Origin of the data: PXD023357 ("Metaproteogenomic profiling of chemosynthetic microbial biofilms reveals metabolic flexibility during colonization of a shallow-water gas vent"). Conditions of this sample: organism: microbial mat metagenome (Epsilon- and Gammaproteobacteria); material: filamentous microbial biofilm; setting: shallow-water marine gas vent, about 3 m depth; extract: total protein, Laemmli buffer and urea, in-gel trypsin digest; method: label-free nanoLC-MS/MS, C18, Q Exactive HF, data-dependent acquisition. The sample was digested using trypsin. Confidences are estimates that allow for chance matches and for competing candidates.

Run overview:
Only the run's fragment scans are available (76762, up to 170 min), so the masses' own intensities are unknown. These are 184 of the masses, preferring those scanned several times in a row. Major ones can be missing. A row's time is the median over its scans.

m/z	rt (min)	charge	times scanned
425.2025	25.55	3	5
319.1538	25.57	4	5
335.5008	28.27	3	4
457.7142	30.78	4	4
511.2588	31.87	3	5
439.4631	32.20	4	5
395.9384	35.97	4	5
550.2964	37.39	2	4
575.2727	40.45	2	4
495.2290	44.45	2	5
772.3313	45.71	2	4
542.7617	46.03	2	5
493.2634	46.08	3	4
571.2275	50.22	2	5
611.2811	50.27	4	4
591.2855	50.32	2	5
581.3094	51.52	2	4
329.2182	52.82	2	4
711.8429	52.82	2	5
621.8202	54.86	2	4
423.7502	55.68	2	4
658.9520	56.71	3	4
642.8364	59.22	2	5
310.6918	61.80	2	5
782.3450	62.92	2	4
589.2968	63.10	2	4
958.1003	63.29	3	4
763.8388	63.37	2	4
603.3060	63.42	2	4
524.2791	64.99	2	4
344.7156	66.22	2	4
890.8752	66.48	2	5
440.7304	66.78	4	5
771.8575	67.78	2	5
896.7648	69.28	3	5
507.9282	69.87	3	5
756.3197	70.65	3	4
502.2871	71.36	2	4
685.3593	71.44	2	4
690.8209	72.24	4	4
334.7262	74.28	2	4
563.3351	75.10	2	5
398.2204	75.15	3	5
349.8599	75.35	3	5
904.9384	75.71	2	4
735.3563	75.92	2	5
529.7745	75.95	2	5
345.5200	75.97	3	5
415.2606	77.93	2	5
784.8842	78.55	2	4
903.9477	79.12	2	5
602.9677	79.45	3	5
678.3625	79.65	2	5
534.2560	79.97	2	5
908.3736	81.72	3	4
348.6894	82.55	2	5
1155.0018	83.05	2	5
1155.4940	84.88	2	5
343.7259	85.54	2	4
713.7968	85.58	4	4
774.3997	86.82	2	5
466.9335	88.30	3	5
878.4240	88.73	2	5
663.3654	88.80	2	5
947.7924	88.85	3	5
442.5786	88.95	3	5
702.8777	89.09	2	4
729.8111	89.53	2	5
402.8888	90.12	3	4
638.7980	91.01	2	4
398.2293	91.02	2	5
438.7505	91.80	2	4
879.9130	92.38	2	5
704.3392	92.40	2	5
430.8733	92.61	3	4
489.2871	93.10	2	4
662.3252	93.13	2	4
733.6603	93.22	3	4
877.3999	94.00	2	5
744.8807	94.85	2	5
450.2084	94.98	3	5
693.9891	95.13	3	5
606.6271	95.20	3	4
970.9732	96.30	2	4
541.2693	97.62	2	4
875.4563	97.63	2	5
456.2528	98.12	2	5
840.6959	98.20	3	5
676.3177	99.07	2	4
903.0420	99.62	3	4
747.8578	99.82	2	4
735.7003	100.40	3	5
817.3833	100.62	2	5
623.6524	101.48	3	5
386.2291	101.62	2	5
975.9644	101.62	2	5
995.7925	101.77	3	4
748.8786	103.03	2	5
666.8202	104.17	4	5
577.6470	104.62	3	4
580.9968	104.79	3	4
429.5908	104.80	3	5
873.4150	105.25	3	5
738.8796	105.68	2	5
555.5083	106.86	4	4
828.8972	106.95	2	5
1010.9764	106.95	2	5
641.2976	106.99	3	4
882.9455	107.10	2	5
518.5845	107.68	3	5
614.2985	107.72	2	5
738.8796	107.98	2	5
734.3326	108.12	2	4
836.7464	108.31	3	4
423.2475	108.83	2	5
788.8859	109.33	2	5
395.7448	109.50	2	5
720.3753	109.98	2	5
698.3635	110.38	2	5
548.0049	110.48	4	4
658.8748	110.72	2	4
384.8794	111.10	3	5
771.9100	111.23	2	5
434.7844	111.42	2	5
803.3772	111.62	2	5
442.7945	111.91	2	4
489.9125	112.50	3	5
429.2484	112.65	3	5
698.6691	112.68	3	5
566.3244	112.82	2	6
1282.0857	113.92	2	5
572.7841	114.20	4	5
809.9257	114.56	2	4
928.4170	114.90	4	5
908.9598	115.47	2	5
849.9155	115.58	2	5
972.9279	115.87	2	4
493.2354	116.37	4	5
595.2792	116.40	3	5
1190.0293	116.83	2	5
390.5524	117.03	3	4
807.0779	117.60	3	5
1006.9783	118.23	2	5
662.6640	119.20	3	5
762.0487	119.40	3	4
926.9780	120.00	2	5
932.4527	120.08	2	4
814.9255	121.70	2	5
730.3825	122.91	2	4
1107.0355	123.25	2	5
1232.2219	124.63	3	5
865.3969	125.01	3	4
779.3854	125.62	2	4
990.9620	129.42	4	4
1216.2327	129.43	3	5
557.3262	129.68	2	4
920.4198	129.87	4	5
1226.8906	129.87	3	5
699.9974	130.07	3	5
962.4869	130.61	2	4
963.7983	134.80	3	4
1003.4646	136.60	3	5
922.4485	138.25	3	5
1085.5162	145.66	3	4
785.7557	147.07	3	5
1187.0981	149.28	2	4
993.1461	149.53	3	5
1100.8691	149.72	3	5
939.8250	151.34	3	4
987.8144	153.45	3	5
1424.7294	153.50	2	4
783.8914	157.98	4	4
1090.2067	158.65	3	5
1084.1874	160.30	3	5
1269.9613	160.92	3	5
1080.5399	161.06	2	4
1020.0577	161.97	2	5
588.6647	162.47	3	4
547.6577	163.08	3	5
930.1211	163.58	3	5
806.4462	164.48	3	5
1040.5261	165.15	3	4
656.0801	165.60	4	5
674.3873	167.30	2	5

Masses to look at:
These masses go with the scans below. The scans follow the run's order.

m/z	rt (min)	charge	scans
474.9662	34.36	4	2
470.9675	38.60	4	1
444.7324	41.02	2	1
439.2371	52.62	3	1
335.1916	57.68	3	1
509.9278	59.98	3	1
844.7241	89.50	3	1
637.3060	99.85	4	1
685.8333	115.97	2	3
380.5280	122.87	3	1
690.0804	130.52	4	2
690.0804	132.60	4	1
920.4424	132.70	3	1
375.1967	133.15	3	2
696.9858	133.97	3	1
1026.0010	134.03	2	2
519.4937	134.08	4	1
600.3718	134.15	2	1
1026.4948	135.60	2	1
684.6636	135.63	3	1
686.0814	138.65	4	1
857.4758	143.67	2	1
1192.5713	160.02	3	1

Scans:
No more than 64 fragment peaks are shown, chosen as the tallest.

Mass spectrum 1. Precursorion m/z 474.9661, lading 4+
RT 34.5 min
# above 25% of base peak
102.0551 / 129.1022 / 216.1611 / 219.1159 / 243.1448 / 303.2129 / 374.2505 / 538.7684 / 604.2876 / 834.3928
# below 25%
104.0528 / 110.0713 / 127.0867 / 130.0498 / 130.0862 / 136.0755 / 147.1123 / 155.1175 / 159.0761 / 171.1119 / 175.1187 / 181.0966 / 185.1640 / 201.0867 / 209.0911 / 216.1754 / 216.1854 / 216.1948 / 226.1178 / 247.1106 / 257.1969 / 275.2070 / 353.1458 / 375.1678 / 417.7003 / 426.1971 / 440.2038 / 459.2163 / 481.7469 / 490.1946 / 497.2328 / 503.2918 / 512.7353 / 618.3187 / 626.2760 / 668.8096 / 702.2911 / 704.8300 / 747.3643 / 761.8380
Identified fragments: 147.11: y1 +K, 303.21: y2 +R, 374.25: y3 +A, 503.29: y4 +E, 618.32: y5 +D, 747.36: y6 +E, 834.39: y7 +S, 417.70: y7++, 481.75: y8++ +K, 538.77: y9++ +N, 604.29: y10++ +M, 668.81: y11++ +E, 761.84: y13++ +DA, 247.11: b2 +M[Oxidation]V, 375.17: b3 +Q, 490.19: b4 +D, 129.10: y1-H2O, 130.09: y1-NH3, 243.14: y4-H2O++, 426.20: b4-CH4SO, 497.23: b5-CH4SO, 626.28: b6-CH4SO, 219.12: a2, 201.09: int AE, 459.22: int NKSE, 102.06: immonium E, 104.05: immonium M
Top hit: M[Oxidation]VQDAEMNKSEDEARK, 99%

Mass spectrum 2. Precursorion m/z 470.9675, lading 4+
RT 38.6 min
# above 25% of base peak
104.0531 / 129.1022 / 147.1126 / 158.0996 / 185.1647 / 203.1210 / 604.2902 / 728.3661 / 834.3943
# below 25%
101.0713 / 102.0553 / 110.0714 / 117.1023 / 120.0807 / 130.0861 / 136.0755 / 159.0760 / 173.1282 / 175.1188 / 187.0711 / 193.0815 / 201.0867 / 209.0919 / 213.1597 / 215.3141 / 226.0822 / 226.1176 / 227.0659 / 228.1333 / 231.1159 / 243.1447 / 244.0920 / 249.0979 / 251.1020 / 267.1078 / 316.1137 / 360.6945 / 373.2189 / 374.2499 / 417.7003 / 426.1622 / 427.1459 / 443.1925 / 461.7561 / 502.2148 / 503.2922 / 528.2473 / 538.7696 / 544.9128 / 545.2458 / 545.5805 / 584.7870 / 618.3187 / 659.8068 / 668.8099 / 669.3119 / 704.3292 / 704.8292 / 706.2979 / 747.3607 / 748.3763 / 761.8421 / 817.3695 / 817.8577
Compared with scan 1, the neutral mass is about 15.99 Da lighter. Recurring here: scan 1's y5, y6, y7, y7++, y9++, y10++, y11++ and y13++. Moved by the same mass: scan 1's b2 to 231.12.
Identified fragments: 147.11: y1 +K, 374.25: y3 +AR, 503.29: y4 +E, 618.32: y5 +D, 747.36: y6 +E, 834.39: y7 +S, 417.70: y7++, 538.77: y9++ +NK, 604.29: y10++ +M, 668.81: y11++ +E, 704.33: y12++ +A, 761.84: y13++ +D, 231.12: b2 +MV, 129.10: y1-H2O, 130.09: y1-NH3, 243.14: y4-H2O++, 817.37: y7-NH3, 659.81: y11-H2O++, 203.12: a2, 159.08: int DA-CO, 187.07: int DA, 201.09: int AE, 228.13: int VQ, 244.09: int QD, 316.11: int DAE, 101.07: immonium Q, 102.06: immonium E, 104.05: immonium M, 704.83: y12++ isotope
Top hit: MVQDAEMNKSEDEARK, 99%

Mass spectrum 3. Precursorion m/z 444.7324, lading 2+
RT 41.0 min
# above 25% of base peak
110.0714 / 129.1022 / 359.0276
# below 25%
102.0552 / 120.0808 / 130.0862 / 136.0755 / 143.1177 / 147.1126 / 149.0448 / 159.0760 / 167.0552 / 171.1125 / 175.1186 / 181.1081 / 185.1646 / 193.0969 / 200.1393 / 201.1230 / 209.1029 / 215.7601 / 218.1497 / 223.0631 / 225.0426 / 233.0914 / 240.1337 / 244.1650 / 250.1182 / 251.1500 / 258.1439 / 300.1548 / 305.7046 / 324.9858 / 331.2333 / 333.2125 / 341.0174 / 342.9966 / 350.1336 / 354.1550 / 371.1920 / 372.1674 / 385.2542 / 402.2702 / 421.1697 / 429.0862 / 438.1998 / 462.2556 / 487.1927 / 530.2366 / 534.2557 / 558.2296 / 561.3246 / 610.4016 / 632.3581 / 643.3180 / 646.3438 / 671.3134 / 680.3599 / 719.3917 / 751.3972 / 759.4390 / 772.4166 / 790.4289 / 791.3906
Identified fragments: 147.11: y1 +K, 218.15: y2 +A, 331.23: y3 +L, 402.27: y4 +A, 680.36: y6 +YD, 751.40: y7 +A, 209.10: b2 +HA, 372.17: b3 +Y, 487.19: b4 +D, 558.23: b5 +A, 671.31: b6 +L, 129.10: y1-H2O, 130.09: y1-NH3, 200.14: y2-H2O, 201.12: y2-NH3, 354.16: b3-H2O, 181.11: a2, 530.24: a5, 643.32: a6, 300.15: int DAL, 350.13: int AYD, 371.19: int DALA, 421.17: int AYDA, 110.07: immonium H, 136.08: immonium Y
Top hit: HAYDALAK, 99%

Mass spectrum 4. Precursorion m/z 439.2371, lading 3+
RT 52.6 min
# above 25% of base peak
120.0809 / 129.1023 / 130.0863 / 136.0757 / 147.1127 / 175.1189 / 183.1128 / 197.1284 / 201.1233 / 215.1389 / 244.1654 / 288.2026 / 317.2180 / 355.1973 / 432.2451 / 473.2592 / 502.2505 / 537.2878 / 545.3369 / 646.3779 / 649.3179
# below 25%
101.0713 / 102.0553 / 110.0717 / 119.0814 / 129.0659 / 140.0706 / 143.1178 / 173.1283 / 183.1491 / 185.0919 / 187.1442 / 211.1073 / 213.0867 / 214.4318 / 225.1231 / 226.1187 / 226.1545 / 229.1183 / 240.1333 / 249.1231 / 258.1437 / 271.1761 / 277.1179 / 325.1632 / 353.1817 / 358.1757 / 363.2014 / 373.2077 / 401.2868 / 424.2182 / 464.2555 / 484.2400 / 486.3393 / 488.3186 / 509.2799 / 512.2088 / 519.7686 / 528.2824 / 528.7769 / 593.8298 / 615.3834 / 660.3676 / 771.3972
Identified fragments: 175.12: y1 +R, 288.20: y2 +I, 401.29: y3 +L, 488.32: y4 +S, 545.34: y5 +G, 660.37: y6 +N[Deamidated], 473.26: y8++ +RE, 537.29: y9++ +Q, 593.83: y10++ +I, 271.18: y2-NH3, 771.40: y7-H2O, 464.26: y8-H2O++, 528.28: y9-H2O++, 528.78: y9-NH3++, 225.12: b2-H2O, 353.18: b3-H2O, 509.28: b4-H2O, 102.06: a1, 215.14: a2, 240.13: int GSL-H2O, 258.14: int GSL, 101.07: immonium Q
Top hit: EIQREN[Deamidated]GSLIR, 99%

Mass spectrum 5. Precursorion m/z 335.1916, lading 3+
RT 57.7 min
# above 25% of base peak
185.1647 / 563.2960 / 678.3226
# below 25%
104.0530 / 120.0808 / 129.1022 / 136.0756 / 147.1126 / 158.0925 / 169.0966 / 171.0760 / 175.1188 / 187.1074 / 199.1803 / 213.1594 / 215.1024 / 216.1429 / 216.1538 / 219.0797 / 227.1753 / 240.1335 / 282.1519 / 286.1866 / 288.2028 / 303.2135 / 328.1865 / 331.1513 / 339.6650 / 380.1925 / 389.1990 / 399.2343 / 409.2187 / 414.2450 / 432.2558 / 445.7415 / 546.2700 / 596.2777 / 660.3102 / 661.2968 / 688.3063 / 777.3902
Identified fragments: 175.12: y1 +R, 303.21: y2 +K, 432.26: y3 +E, 563.30: y4 +M, 282.15: y4++, 678.32: y5 +D, 339.67: y5++, 777.39: y6 +V, 389.20: y6++, 445.74: y7++ +L, 227.18: b2 +IL, 158.09: y1-NH3, 286.19: y2-NH3, 414.25: y3-H2O, 546.27: y4-NH3, 660.31: y5-H2O, 661.30: y5-NH3, 331.15: y5-NH3++, 380.19: y6-H2O++, 199.18: a2, 185.16: int LV-CO, 187.11: int VD-CO, 213.16: int LV, 215.10: int VD, 328.19: int LVD, 104.05: immonium M
Top hit: ILVDMEKR, 99%

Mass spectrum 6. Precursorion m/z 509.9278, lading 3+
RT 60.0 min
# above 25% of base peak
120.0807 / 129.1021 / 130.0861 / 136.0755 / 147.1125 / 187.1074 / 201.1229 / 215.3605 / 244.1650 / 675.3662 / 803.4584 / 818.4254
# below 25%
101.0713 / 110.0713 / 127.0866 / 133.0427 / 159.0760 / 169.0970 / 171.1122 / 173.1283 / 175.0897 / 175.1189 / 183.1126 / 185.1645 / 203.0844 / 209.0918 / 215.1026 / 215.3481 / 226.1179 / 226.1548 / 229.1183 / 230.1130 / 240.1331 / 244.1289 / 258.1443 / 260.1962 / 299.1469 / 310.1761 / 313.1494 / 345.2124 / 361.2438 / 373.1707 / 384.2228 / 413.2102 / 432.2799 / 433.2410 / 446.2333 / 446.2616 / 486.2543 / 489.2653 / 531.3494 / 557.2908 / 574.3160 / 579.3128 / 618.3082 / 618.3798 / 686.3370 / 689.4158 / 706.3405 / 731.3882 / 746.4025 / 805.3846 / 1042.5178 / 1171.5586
Identified fragments: 147.11: y1 +K, 244.17: y2 +P, 345.21: y3 +T, 446.26: y4 +T, 574.32: y5 +Q, 675.37: y6 +T, 1042.52: y9 +YGF, 1171.56: y10 +E, 229.12: b2 +LD, 486.25: b4 +KE, 706.34: b6 +YG, 129.10: y1-H2O, 130.09: y1-NH3, 226.15: y2-H2O, 557.29: y5-NH3, 201.12: a2, 373.17: int DKE, 101.07: immonium Q, 120.08: immonium F, 136.08: immonium Y
Top hit: LDKEYGFTQTTPK, 99%

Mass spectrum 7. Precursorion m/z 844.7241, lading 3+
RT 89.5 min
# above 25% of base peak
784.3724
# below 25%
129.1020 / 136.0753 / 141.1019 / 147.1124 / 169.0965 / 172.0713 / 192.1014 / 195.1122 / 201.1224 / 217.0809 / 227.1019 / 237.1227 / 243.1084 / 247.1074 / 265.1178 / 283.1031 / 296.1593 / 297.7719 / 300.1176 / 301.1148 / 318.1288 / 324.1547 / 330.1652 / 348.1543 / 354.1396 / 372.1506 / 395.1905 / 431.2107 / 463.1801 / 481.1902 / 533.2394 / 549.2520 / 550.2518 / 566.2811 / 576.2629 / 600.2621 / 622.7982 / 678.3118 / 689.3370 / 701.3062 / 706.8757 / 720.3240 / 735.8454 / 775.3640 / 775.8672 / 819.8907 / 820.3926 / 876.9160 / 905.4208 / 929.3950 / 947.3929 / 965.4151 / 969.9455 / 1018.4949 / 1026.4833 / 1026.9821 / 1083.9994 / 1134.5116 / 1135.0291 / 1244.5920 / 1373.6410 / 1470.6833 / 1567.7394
Identified fragments: 147.11: y1 +K, 533.24: y4 +PC[Carbamidomethyl]E, 689.34: y5 +R, 1018.49: y8 +LTD, 1244.59: y10 +PE, 622.80: y10++, 1373.64: y11 +E, 1470.68: y12 +P, 735.85: y12++, 1567.74: y13 +P, 784.37: y13++, 819.89: y14++ +A, 876.92: y15++ +N, 969.95: y17++ +EG, 1026.48: y18++ +L, 1084.00: y19++ +D, 265.12: b2 +YT, 481.19: b4 +TD, 965.42: b9, 129.10: y1-H2O, 678.31: y11-H2O++, 775.36: y13-H2O++, 247.11: b2-H2O, 348.15: b3-H2O, 463.18: b4-H2O, 576.26: b5-H2O, 237.12: a2, 141.10: int AP-CO, 169.10: int AP, 172.07: int GN, 195.11: int PP, 217.08: int TD, 227.10: int PE, 243.11: int GNA, 283.10: int EGN-H2O, 300.12: int TTD-H2O, 301.11: int EGN, 318.13: int TTD, 324.15: int PPE, 330.17: int TDL, 372.15: int EGNA, 395.19: int APPE, 431.21: int TTDL, 550.25: int PPEPE, 566.28: int PEPEL, 136.08: immonium Y, 775.87: y13-H2O++ isotope, 820.39: y14++ isotope, 1026.98: y18++ isotope
Top hit: YTTDLEGNAPPEPELTDRPC[Carbamidomethyl]EK, 99%

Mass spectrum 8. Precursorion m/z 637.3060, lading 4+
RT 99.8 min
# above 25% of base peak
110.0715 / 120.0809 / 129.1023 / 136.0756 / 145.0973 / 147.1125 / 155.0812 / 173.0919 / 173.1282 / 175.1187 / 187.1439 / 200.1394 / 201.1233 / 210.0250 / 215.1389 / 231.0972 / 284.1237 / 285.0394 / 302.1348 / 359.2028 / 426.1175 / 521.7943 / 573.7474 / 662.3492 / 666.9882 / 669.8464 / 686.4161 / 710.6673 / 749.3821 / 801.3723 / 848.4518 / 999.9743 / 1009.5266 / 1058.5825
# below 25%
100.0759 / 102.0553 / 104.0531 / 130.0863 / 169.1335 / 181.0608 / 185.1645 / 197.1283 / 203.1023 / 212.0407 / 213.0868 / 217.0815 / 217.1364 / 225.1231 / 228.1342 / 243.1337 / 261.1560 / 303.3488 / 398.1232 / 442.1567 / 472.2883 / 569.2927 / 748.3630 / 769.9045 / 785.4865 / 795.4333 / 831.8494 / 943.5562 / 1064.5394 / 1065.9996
Identified fragments: 147.11: y1 +K, 261.16: y2 +N, 801.37: y7, 999.97: y18++, 666.99: y18+++, 710.67: y19+++ +M, 748.36: y20+++ +I, 173.09: b2 +AT, 302.13: b3 +E, 129.10: y1-H2O, 130.09: y1-NH3, 155.08: b2-H2O, 284.12: b3-H2O, 145.10: a2, 442.16: int PNDD, 102.06: immonium E, 104.05: immonium M, 110.07: immonium H, 120.08: immonium F
Top hit: ATEIMGGDFTKENLVHPNDDVNK as its M+2 isotope, 85%; ATEIMGGDFTKEN[Deamidated]LVHPNDDVNK as its M+1 isotope, 5%

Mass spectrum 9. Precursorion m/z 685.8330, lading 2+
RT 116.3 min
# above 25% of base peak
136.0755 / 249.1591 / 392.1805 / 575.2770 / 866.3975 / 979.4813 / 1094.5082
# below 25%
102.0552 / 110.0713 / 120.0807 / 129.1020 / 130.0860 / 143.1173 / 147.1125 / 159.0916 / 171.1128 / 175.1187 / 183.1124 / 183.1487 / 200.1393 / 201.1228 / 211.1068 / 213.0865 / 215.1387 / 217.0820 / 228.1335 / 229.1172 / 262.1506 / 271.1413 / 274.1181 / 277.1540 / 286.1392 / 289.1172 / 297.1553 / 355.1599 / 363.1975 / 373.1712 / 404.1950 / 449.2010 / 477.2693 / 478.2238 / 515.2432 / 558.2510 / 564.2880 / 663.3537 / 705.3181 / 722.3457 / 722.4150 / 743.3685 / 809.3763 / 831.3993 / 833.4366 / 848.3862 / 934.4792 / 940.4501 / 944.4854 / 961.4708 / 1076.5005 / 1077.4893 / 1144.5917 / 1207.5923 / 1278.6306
Identified fragments: 175.12: y1 +R, 262.15: y2 +S, 363.20: y3 +T, 478.22: y4 +D, 575.28: y5 +P, 722.35: y6 +F, 809.38: y7 +S, 866.40: y8 +G, 979.48: y9 +I, 1094.51: y10 +D, 1207.59: y11 +I, 277.15: b2 +YI, 392.18: b3 +D, 558.25: y5-NH3, 705.32: y6-NH3, 848.39: y8-H2O, 961.47: y9-H2O, 1076.50: y10-H2O, 1077.49: y10-NH3, 249.16: a2, 143.12: int IG-CO, 171.11: int IG, 201.12: int ID-CO, 213.09: int PD, 217.08: int DT, 229.12: int ID, 286.14: int DIG, 373.17: int DIGS, 120.08: immonium F, 136.08: immonium Y
Top hit: YIDIGSFPDTSR, 99%

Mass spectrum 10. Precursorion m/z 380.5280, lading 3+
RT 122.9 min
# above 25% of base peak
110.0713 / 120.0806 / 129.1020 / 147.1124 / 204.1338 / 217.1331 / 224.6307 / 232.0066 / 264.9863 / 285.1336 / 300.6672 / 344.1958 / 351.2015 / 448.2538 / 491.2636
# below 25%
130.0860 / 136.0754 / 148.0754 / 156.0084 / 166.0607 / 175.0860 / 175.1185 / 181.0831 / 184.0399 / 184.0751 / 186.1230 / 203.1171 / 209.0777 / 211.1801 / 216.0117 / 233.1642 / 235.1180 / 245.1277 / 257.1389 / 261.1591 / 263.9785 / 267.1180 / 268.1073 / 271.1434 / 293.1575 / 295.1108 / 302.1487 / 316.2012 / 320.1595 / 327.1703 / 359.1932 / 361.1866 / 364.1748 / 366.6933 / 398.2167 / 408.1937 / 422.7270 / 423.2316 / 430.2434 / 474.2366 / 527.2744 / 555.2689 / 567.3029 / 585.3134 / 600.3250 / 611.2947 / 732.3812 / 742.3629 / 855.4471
Identified fragments: 147.11: y1 +K, 204.13: y2 +G, 351.20: y3 +F, 448.25: y4 +P, 224.63: y4++, 585.31: y5 +H, 293.16: y5++, 732.38: y6 +F, 366.69: y6++, 423.23: y7++ +L, 295.11: b2 +M[Oxidation]F, 408.19: b3 +L, 129.10: y1-H2O, 130.09: y1-NH3, 186.12: y2-H2O, 430.24: y4-H2O, 344.20: b3-CH4SO, 491.26: b4-CH4SO, 267.12: a2, 359.19: precursor-CH4SO+++, 217.13: int PF-CO, 233.16: int FL-CO, 235.12: int HP, 245.13: int PF, 257.14: int FH-CO, 261.16: int FL, 285.13: int FH, 302.15: int PFG, 398.22: int LFH, 110.07: immonium H, 120.08: immonium F
Top hit: M[Oxidation]FLFHPFGK, 99%

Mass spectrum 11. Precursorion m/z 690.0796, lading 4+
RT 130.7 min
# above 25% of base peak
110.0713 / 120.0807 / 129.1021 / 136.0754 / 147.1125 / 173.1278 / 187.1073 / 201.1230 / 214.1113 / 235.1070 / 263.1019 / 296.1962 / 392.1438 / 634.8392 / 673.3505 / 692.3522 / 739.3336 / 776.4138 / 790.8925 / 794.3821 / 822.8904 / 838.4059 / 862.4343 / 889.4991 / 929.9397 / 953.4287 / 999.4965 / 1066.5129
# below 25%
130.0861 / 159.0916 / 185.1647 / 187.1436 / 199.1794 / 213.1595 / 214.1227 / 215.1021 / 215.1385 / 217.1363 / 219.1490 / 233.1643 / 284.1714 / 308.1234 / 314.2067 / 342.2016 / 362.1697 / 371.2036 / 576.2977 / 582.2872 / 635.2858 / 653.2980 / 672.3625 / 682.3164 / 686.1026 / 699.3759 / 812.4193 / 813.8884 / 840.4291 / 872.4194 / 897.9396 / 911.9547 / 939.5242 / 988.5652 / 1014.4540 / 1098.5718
Identified fragments: 147.11: y1 +K, 284.17: y2 +H, 371.20: y3 +S, 699.38: y6 +SQI, 862.43: y7 +Y, 999.50: y8 +H, 1098.57: y9 +V, 634.84: y11++ +GL, 692.35: y12++ +D, 794.38: y14++ +GM[Oxidation], 822.89: y15++ +G, 872.42: y16++ +V, 929.94: y17++ +D, 215.14: b2 +IT, 653.30: b6, 1014.45: b9 +FVD, 129.10: y1-H2O, 130.09: y1-NH3, 790.89: y15-CH4SO++, 813.89: y15-H2O++, 840.43: y16-CH4SO++, 897.94: y17-CH4SO++, 635.29: b6-H2O, 187.14: a2, 308.12: int SYG, 362.17: int FVD, 110.07: immonium H, 120.08: immonium F, 136.08: immonium Y
Top hit: ITSYGMFVDVGGM[Oxidation]DGLVHYSQISHK, 99%

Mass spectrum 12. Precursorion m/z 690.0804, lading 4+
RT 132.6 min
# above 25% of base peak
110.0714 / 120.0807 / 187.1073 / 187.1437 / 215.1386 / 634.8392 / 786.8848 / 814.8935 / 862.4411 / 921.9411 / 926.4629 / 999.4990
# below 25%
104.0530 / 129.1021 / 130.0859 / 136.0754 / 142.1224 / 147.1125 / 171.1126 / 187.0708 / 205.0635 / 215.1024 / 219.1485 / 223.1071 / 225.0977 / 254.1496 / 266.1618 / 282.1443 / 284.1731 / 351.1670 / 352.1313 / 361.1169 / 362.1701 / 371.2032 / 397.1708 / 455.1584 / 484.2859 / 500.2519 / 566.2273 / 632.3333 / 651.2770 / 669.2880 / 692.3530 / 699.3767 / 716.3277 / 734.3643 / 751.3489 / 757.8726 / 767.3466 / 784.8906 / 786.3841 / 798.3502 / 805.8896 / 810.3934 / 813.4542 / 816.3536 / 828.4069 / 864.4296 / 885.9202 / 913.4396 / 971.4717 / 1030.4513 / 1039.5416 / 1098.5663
The same precursor as scan 11, but 2 min later. A modification may sit on another residue here, which would move the fragments between the two sites. Recurring here: scan 11's y2, y3, y6, y7, y8, y9, y11++ and y12++.
Identified fragments: 147.11: y1 +K, 284.17: y2 +H, 371.20: y3 +S, 484.29: y4 +I, 699.38: y6 +SQ, 862.44: y7 +Y, 999.50: y8 +H, 500.25: y8++, 1098.57: y9 +V, 634.84: y11++ +GL, 692.35: y12++ +D, 757.87: y13++ +M, 786.38: y14++ +G, 814.89: y15++ +G, 864.43: y16++ +V, 921.94: y17++ +D, 971.47: y18++ +V, 215.14: b2 +IT, 669.29: b6, 816.35: b7 +F, 1030.45: b9 +VD, 129.10: y1-H2O, 130.09: y1-NH3, 266.16: y2-H2O, 805.89: y15-H2O++, 651.28: b6-H2O, 798.35: b7-H2O, 187.14: a2, 171.11: int GL, 187.11: int VD-CO, 205.06: int GM[Oxidation], 215.10: int VD, 225.10: int SH, 352.13: int GM[Oxidation]F, 361.12: int GGMD, 362.17: int FVD, 455.16: int SYGM[Oxidation], 104.05: immonium M, 110.07: immonium H, 120.08: immonium F, 136.08: immonium Y, 786.88: y14++ isotope
Top hit: ITSYGM[Oxidation]FVDVGGMDGLVHYSQISHK, 99%

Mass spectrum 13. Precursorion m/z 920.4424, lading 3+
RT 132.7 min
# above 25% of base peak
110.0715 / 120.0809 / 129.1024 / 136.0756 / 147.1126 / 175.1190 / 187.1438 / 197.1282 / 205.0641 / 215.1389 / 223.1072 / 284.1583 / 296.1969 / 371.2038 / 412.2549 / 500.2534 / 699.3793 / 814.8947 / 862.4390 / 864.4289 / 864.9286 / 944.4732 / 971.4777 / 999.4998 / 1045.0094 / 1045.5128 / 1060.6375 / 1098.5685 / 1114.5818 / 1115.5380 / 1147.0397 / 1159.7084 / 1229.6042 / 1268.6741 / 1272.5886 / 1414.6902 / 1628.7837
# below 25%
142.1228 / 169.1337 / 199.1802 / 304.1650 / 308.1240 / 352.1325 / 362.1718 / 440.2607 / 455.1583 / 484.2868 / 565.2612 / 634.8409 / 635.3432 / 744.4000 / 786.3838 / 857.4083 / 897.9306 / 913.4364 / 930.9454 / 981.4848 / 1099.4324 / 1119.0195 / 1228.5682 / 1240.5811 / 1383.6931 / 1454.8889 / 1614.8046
Identified fragments: 147.11: y1 +K, 371.20: y3 +SH, 484.29: y4 +I, 699.38: y6 +SQ, 862.44: y7 +Y, 999.50: y8 +H, 500.25: y8++, 1098.57: y9 +V, 1268.67: y11 +GL, 634.84: y11++, 1383.69: y12 +D, 786.38: y14++ +GM, 1628.78: y15 +G, 814.89: y15++, 864.43: y16++ +V, 971.48: y18++ +VD, 1045.01: y19++ +F, 1147.04: y21++ +GM[Oxidation], 1228.57: y22++ +Y, 215.14: b2 +IT, 129.10: y1-H2O, 981.48: y8-H2O, 913.44: y17-NH3++, 197.13: b2-H2O, 284.16: b3-H2O, 187.14: a2, 205.06: int GM[Oxidation], 308.12: int SYG, 352.13: int GM[Oxidation]F, 362.17: int FVD, 455.16: int SYGM[Oxidation], 110.07: immonium H, 120.08: immonium F, 136.08: immonium Y, 635.34: y11++ isotope, 864.93: y16++ isotope, 1045.51: y19++ isotope
Top hit: ITSYGM[Oxidation]FVDVGGMDGLVHYSQISHK as its M+2 isotope, 99%

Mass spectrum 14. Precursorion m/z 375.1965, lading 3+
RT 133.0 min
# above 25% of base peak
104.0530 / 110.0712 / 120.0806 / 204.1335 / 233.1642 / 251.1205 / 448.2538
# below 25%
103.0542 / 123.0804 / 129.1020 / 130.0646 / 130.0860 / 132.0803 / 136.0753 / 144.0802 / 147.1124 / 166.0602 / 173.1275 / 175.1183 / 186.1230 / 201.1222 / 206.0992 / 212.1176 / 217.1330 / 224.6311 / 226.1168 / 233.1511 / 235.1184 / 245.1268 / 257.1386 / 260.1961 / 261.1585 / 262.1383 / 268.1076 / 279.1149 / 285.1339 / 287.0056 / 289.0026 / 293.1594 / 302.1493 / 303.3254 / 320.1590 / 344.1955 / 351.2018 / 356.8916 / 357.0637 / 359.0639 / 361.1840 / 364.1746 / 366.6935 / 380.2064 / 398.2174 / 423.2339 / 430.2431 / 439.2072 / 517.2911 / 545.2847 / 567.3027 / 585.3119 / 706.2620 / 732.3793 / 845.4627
Relative to scan 10, this peptide measures about 15.99 Da lighter. The peaks in common include scan 10's y3, y4, y4++, y5, y5++, y6, y6++ and y7++. Shifted by that mass: scan 10's b2 to 279.11.
Identified fragments: 147.11: y1 +K, 204.13: y2 +G, 351.20: y3 +F, 448.25: y4 +P, 224.63: y4++, 585.31: y5 +H, 293.16: y5++, 732.38: y6 +F, 366.69: y6++, 845.46: y7 +L, 423.23: y7++, 279.11: b2 +MF, 129.10: y1-H2O, 130.09: y1-NH3, 186.12: y2-H2O, 430.24: y4-H2O, 251.12: a2, 217.13: int PF-CO, 233.16: int FL-CO, 235.12: int HP, 245.13: int PF, 257.14: int FH-CO, 261.16: int FL, 285.13: int FH, 302.15: int PFG, 398.22: int LFH, 439.21: int HPFG, 545.28: int FLFH, 104.05: immonium M, 110.07: immonium H, 120.08: immonium F
Top hit: MFLFHPFGK, 99%

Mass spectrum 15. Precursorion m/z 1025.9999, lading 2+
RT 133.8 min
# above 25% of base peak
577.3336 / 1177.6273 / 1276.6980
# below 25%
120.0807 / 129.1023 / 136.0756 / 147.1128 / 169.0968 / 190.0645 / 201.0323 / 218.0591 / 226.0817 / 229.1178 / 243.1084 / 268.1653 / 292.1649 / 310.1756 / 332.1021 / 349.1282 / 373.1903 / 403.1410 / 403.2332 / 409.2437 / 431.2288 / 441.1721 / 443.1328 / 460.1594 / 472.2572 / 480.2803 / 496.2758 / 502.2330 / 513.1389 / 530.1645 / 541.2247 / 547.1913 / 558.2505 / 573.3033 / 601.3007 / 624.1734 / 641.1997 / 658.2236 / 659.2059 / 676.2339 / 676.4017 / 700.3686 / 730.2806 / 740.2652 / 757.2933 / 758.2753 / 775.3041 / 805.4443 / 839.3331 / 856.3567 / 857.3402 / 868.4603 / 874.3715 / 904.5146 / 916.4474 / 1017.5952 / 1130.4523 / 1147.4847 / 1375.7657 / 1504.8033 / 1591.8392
Identified fragments: 147.11: y1 +K, 310.18: y2 +Y, 409.24: y3 +V, 480.28: y4 +A, 577.33: y5 +P, 676.40: y6 +V, 805.44: y7 +E, 904.51: y8 +V, 1017.60: y9 +L, 1177.63: y10 +C[Carbamidomethyl], 1276.70: y11 +V, 1375.77: y12 +V, 1504.80: y13 +E, 1591.84: y14 +S, 218.06: b2 +GC[Carbamidomethyl], 332.10: b3 +N, 460.16: b4 +Q, 547.19: b5 +S, 676.23: b6 +E, 775.30: b7 +V, 874.37: b8 +V, 1147.48: b10 +C[Carbamidomethyl]L, 129.10: y1-H2O, 292.16: y2-H2O, 443.13: b4-NH3, 530.16: b5-NH3, 658.22: b6-H2O, 659.21: b6-NH3, 757.29: b7-H2O, 758.28: b7-NH3, 856.36: b8-H2O, 857.34: b8-NH3, 1130.45: b10-NH3, 190.06: a2, 169.10: int PA, 229.12: int EV, 243.11: int NQ, 268.17: int VPA, 373.19: int VC[Carbamidomethyl]L, 403.14: int C[Carbamidomethyl]NQ, 431.23: int PAVY, 472.26: int VVC[Carbamidomethyl]L, 502.23: int C[Carbamidomethyl]LVE, 136.08: immonium Y
Top hit: GC[Carbamidomethyl]NQSEVVC[Carbamidomethyl]LVEVPAVYK, 99%

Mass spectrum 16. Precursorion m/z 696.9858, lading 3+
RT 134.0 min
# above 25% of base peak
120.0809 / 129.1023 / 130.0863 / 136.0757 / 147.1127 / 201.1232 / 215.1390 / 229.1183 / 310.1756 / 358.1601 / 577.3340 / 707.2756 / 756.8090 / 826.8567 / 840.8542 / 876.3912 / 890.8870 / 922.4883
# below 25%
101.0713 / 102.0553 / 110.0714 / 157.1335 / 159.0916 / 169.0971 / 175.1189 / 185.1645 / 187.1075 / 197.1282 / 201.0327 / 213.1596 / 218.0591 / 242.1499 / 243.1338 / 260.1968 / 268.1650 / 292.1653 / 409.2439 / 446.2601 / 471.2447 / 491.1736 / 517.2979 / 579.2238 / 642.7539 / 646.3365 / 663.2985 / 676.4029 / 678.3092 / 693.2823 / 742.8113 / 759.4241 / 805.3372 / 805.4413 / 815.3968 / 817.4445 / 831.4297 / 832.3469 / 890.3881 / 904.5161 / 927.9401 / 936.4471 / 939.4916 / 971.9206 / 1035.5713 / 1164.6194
Compared with scan 15, the neutral mass is about 37.95 Da heavier. The peaks in common include scan 15's b2, y1, y2, y3, y5, y6, y7 and y8.
Identified fragments: 147.11: y1 +K, 310.18: y2 +Y, 409.24: y3 +V, 577.33: y5 +PA, 676.40: y6 +V, 805.44: y7 +E, 904.52: y8 +V, 815.40: y14++, 936.45: y16++ +NQ, 218.06: b2 +GC[Carbamidomethyl], 129.10: y1-H2O, 130.09: y1-NH3, 292.17: y2-H2O, 927.94: y16-NH3++, 268.17: int VPA, 101.07: immonium Q, 102.06: immonium E, 136.08: immonium Y
Top hit: GC[Carbamidomethyl]NQSEVVC[Carbamidomethyl]LVEVPAVYK with a calcium ion in place of two protons (+37.947 Da) (unlocalised), 90%

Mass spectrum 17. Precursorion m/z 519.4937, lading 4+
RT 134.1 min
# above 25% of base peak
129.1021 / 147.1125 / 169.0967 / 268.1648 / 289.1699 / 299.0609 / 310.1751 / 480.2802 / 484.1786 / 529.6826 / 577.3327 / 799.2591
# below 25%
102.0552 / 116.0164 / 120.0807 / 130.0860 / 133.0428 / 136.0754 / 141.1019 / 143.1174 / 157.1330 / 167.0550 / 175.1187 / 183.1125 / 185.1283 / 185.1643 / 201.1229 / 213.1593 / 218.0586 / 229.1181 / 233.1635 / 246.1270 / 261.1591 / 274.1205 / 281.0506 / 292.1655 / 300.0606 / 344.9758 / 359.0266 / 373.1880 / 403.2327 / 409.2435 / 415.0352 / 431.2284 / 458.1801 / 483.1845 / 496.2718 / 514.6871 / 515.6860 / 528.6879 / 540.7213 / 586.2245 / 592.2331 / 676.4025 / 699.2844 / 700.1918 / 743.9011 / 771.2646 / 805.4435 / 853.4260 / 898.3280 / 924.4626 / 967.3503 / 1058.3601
Relative to scan 15, the neutral mass is about 23.96 Da heavier. Shared peaks include scan 15's b2, y1, y2, y3, y4, y5, y6 and y7. Moved by the same mass: that scan's b6 to 700.19, b7 to 799.26, b8 to 898.33.
Identified fragments: 147.11: y1 +K, 310.18: y2 +Y, 409.24: y3 +V, 480.28: y4 +A, 577.33: y5 +P, 289.17: y5++, 676.40: y6 +V, 805.44: y7 +E, 218.06: b2 +GC[Carbamidomethyl], 700.19: b6, 799.26: b7 +V, 898.33: b8 +V, 1058.36: b9 +C[Carbamidomethyl], 129.10: y1-H2O, 130.09: y1-NH3, 292.17: y2-H2O, 771.26: a7, 268.16: int VPA, 373.19: int VC[Carbamidomethyl]L, 431.23: int PAVY, 102.06: immonium E, 133.04: immonium C(cam), 136.08: immonium Y
Top hit: GC[Carbamidomethyl]NQSEVVC[Carbamidomethyl]LVEVPAVYK with an aluminium ion in place of three protons (+23.958 Da) (unlocalised), 90%

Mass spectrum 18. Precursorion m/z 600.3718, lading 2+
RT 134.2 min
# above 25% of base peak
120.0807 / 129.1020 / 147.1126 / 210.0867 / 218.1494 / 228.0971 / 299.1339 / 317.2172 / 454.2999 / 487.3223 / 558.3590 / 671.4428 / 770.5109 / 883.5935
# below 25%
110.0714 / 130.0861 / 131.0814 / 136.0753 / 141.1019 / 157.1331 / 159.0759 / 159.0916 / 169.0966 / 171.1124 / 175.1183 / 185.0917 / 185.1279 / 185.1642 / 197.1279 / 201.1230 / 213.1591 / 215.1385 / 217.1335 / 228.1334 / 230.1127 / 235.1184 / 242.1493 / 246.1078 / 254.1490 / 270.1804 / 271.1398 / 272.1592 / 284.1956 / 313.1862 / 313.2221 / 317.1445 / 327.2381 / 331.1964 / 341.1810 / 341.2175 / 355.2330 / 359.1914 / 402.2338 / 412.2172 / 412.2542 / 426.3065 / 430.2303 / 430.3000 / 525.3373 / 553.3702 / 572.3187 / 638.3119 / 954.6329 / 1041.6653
Identified fragments: 147.11: y1 +K, 218.15: y2 +A, 317.22: y3 +V, 430.30: y4 +L, 487.32: y5 +G, 558.36: y6 +A, 671.44: y7 +L, 770.51: y8 +V, 883.59: y9 +L, 954.63: y10 +A, 1041.67: y11 +S, 159.08: b2 +AS, 246.11: b3 +S, 317.14: b4 +A, 430.23: b5 +L, 129.10: y1-H2O, 130.09: y1-NH3, 201.12: y2-NH3, 228.10: b3-H2O, 299.13: b4-H2O, 412.22: b5-H2O, 131.08: a2, 402.23: a5, 157.13: int AL-CO, 171.11: int GL, 185.13: int AL, 185.16: int LV-CO, 213.16: int LV, 242.15: int LAG, 254.15: int SAL-H2O, 270.18: int GLV, 272.16: int SAL, 284.20: int ALV, 341.22: int VLAG, 355.23: int LAGL, 359.19: int SSAL
Top hit: ASSALVLAGLVAK, 99%

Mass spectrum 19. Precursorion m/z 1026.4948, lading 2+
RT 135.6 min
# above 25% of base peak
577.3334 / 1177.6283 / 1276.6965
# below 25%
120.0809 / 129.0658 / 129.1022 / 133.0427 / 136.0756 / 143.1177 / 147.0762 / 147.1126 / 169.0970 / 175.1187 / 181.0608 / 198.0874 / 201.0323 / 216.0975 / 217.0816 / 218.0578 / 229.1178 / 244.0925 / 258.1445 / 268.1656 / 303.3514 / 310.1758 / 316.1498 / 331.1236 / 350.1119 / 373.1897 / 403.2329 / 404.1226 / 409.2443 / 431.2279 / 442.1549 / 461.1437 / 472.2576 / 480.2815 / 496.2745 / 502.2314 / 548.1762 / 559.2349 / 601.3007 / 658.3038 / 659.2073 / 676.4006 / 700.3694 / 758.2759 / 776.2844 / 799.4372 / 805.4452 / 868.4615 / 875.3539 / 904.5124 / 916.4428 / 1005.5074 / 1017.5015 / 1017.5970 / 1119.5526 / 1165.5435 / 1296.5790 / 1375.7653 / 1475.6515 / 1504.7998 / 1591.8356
Against scan 15, this peptide measures about 0.99 Da heavier. The peaks in common include that scan's y7, y8, y9, y10, y11, y12, y13 and y14. Shifted by that mass: that scan's b4 to 461.14, b5 to 548.18, b7 to 776.28, b8 to 875.35.
Identified fragments: 147.11: y1 +K, 310.18: y2 +Y, 409.24: y3 +V, 480.28: y4 +A, 577.33: y5 +P, 676.40: y6 +V, 805.45: y7 +E, 904.51: y8 +V, 1017.60: y9 +L, 1177.63: y10 +C[Carbamidomethyl], 1276.70: y11 +V, 1375.77: y12 +V, 1504.80: y13 +E, 1591.84: y14 +S, 218.06: b2 +GC[Carbamidomethyl], 461.14: b4 +N[Deamidated]Q, 548.18: b5 +S, 776.28: b7 +EV, 875.35: b8 +V, 1475.65: b13, 129.10: y1-H2O, 659.21: b6-H2O, 758.28: b7-H2O, 169.10: int PA, 198.09: int QS-H2O, 216.10: int QS, 217.08: int SE, 229.12: int EV, 244.09: int N[Deamidated]Q, 268.17: int VPA, 316.15: int SEV, 331.12: int N[Deamidated]QS, 373.19: int VC[Carbamidomethyl]L, 404.12: int C[Carbamidomethyl]N[Deamidated]Q, 431.23: int PAVY, 472.26: int VVC[Carbamidomethyl]L, 502.23: int C[Carbamidomethyl]LVE, 133.04: immonium C(cam), 136.08: immonium Y
Top hit: GC[Carbamidomethyl]N[Deamidated]QSEVVC[Carbamidomethyl]LVEVPAVYK, 65%; GC[Carbamidomethyl]NQ[Deamidated]SEVVC[Carbamidomethyl]LVEVPAVYK, 35%

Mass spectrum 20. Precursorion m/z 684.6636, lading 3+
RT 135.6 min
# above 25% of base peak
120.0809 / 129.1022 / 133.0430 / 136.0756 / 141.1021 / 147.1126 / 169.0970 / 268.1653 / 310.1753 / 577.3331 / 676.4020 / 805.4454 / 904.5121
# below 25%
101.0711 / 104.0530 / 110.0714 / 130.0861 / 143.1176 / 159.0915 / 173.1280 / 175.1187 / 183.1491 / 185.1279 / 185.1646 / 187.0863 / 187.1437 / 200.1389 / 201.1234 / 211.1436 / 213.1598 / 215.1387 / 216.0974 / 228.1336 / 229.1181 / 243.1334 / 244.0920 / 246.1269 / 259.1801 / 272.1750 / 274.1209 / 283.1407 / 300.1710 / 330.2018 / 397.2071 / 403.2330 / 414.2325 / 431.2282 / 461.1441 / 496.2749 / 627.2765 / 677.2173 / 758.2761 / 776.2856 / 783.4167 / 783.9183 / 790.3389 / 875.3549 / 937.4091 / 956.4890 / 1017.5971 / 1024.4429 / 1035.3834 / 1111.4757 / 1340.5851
Relative to scan 15, this peptide measures about 0.98 Da heavier. Recurring here: that scan's y1, y2, y5, y6, y7, y8 and y9. Moved by the same mass: that scan's b4 to 461.14, b6 to 677.22, b7 to 776.29, b8 to 875.35.
Identified fragments: 147.11: y1 +K, 310.18: y2 +Y, 577.33: y5 +PAV, 676.40: y6 +V, 805.45: y7 +E, 904.51: y8 +V, 1017.60: y9 +L, 461.14: b4, 677.22: b6 +SE, 776.29: b7 +V, 875.35: b8 +V, 1035.38: b9 +C[Carbamidomethyl], 129.10: y1-H2O, 130.09: y1-NH3, 758.28: b7-H2O, 268.17: int VPA, 397.21: int EVPA, 431.23: int PAVY, 101.07: immonium Q, 133.04: immonium C(cam), 136.08: immonium Y
Top hit: GC[Carbamidomethyl]N[Deamidated]QSEVVC[Carbamidomethyl]LVEVPAVYK, 65%; GC[Carbamidomethyl]NQ[Deamidated]SEVVC[Carbamidomethyl]LVEVPAVYK, 35%

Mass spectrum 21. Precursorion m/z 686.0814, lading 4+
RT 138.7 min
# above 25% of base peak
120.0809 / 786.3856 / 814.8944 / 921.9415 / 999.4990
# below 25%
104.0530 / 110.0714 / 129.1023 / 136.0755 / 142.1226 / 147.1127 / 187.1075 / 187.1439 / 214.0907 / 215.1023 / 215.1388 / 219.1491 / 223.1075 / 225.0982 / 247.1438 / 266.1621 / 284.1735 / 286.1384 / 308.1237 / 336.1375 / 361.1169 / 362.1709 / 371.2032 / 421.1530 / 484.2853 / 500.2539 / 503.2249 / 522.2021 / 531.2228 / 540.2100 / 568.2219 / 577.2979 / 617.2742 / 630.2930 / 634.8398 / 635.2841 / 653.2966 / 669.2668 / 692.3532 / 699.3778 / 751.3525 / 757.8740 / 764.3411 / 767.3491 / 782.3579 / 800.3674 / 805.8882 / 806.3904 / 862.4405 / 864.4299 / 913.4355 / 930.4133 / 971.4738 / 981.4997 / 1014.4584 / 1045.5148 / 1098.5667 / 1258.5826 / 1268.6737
Compared with scan 11, this peptide measures about 15.99 Da lighter. Recurring here: scan 11's y2, y3, y6, y7, y8, y9, y11++ and y12++. Moved by the same mass, divided by the ion's charge: scan 11's y14++ to 786.39, y15++ to 814.89, y16++ to 864.43, y17++ to 921.94.
Identified fragments: 147.11: y1 +K, 284.17: y2 +H, 371.20: y3 +S, 484.29: y4 +I, 699.38: y6 +SQ, 862.44: y7 +Y, 999.50: y8 +H, 500.25: y8++, 1098.57: y9 +V, 1268.67: y11 +GL, 634.84: y11++, 692.35: y12++ +D, 757.87: y13++ +M, 786.39: y14++ +G, 814.89: y15++ +G, 864.43: y16++ +V, 921.94: y17++ +D, 971.47: y18++ +V, 215.14: b2 +IT, 653.30: b6, 800.37: b7 +F, 1014.46: b9 +VD, 129.10: y1-H2O, 266.16: y2-H2O, 805.89: y15-H2O++, 913.44: y17-NH3++, 635.28: b6-H2O, 782.36: b7-H2O, 187.14: a2, 187.11: int VD-CO, 215.10: int VD, 219.15: int FV-CO, 225.10: int SH, 247.14: int FV, 286.14: int DGL, 308.12: int SYG, 336.14: int GMF, 361.12: int GGMD, 362.17: int FVD, 104.05: immonium M, 110.07: immonium H, 120.08: immonium F, 136.08: immonium Y, 806.39: y15-H2O++ isotope
Top hit: ITSYGMFVDVGGMDGLVHYSQISHK, 99%

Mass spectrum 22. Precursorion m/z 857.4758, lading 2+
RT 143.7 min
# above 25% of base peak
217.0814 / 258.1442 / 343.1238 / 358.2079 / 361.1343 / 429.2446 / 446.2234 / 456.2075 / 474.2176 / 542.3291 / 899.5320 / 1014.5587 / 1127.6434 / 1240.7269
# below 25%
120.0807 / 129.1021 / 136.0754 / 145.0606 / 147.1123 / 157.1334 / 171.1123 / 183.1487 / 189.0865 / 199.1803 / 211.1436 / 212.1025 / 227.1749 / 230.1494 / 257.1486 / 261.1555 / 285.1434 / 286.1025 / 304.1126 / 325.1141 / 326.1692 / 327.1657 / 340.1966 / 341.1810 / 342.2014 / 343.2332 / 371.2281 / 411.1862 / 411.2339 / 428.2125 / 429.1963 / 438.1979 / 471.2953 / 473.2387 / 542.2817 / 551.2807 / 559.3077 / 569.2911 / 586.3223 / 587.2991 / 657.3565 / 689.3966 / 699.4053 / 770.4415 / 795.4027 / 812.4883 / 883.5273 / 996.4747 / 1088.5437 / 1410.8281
Identified fragments: 147.11: y1 +K, 261.16: y2 +N, 358.21: y3 +P, 429.24: y4 +A, 542.33: y5 +I, 689.40: y6 +F, 899.53: y8 +PI, 1014.56: y9 +D, 1127.64: y10 +I, 1240.73: y11 +I, 1410.83: y13 +GI, 217.08: b2 +SE, 304.11: b3 +S, 361.13: b4 +G, 474.22: b5 +I, 587.30: b6 +I, 129.10: y1-H2O, 340.20: y3-H2O, 341.18: y3-NH3, 411.23: y4-H2O, 286.10: b3-H2O, 343.12: b4-H2O, 456.21: b5-H2O, 569.29: b6-H2O, 189.09: a2, 446.22: a5, 559.31: a6, 145.06: int SG, 171.11: int GI, 183.15: int PI-CO, 199.18: int II-CO, 211.14: int PI, 212.10: int PN, 227.17: int II, 258.14: int SGI, 326.17: int IDP, 342.20: int IID, 371.23: int SGII, 471.30: int PIFI, 473.24: int DPIF, 120.08: immonium F
Top hit: SESGIIIDPIFIAPNK, 99%

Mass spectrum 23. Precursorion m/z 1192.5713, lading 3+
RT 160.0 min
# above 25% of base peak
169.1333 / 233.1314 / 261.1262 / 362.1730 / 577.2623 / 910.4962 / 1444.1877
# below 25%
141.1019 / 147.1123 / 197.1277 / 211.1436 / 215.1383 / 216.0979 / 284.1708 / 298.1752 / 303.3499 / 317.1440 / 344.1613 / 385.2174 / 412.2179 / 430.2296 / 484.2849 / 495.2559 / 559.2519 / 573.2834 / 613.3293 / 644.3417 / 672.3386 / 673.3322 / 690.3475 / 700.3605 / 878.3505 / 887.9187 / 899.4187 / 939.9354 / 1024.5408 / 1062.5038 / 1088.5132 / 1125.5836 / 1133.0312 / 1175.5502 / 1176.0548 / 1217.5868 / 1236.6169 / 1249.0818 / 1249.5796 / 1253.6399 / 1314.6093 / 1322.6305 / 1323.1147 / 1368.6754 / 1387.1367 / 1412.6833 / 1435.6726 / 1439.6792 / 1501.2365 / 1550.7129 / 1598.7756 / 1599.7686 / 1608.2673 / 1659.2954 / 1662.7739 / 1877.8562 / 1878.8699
Identified fragments: 147.11: y1 +K, 284.17: y2 +H, 385.22: y3 +T, 484.28: y4 +V, 613.33: y5 +E, 700.36: y6 +S, 910.50: y8 +PL, 1024.54: y9 +N, 1125.58: y10 +T, 1253.64: y11 +Q, 1368.68: y12 +D, 1662.77: y14 +FM[Oxidation], 1877.86: y16 +SQ, 1088.51: y19++ +GQL, 1175.55: y21++ +SS, 1249.08: y22++ +F, 1387.14: y24++ +EF, 261.13: b2 +M[Oxidation]I, 362.17: b3 +T, 577.26: b5 +NT, 690.35: b6 +I, 1236.62: y11-NH3, 1598.78: y14-CH4SO, 197.13: b2-CH4SO, 298.18: b3-CH4SO, 344.16: b3-H2O, 412.22: b4-CH4SO, 559.25: b5-H2O, 672.34: b6-H2O, 1439.68: b13-H2O, 233.13: a2, 211.14: int PL, 215.14: int IT, 216.10: int TN, 317.14: int TNT, 430.23: int ITNT, 1249.58: y22++ isotope, 1599.77: y14-CH4SO isotope, 1878.87: y16 isotope
Top hit: M[Oxidation]ITNTILEFFSSGQLSQFM[Oxidation]DQTNPLSEVTHK, 99%

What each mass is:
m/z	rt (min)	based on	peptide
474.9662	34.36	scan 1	M[Oxidation]VQDAEMNKSEDEARK
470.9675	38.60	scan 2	MVQDAEMNKSEDEARK
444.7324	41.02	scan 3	HAYDALAK
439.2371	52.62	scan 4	EIQREN[Deamidated]GSLIR
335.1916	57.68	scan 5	ILVDMEKR
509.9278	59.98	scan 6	LDKEYGFTQTTPK
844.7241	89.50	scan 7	YTTDLEGNAPPEPELTDRPC[Carbamidomethyl]EK
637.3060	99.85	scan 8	ATEIMGGDFTKENLVHPNDDVNK as its M+2 isotope
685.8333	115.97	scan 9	YIDIGSFPDTSR
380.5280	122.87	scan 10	M[Oxidation]FLFHPFGK
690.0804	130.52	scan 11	ITSYGMFVDVGGM[Oxidation]DGLVHYSQISHK
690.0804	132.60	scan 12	ITSYGM[Oxidation]FVDVGGMDGLVHYSQISHK
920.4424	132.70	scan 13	ITSYGM[Oxidation]FVDVGGMDGLVHYSQISHK as its M+2 isotope
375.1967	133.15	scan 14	MFLFHPFGK
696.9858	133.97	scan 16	GC[Carbamidomethyl]NQSEVVC[Carbamidomethyl]LVEVPAVYK and a calcium ion in place of two protons (+37.947 Da), position not fixed by the fragments
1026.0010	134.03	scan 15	GC[Carbamidomethyl]NQSEVVC[Carbamidomethyl]LVEVPAVYK
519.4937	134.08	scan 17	GC[Carbamidomethyl]NQSEVVC[Carbamidomethyl]LVEVPAVYK with an aluminium ion in place of three protons (+23.958 Da) (unlocalised)
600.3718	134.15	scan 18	ASSALVLAGLVAK
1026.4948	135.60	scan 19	GC[Carbamidomethyl]N[Deamidated]QSEVVC[Carbamidomethyl]LVEVPAVYK (site uncertain)
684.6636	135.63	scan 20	GC[Carbamidomethyl]N[Deamidated]QSEVVC[Carbamidomethyl]LVEVPAVYK (site uncertain)
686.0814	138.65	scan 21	ITSYGMFVDVGGMDGLVHYSQISHK
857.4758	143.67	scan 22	SESGIIIDPIFIAPNK
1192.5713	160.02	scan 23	M[Oxidation]ITNTILEFFSSGQLSQFM[Oxidation]DQTNPLSEVTHK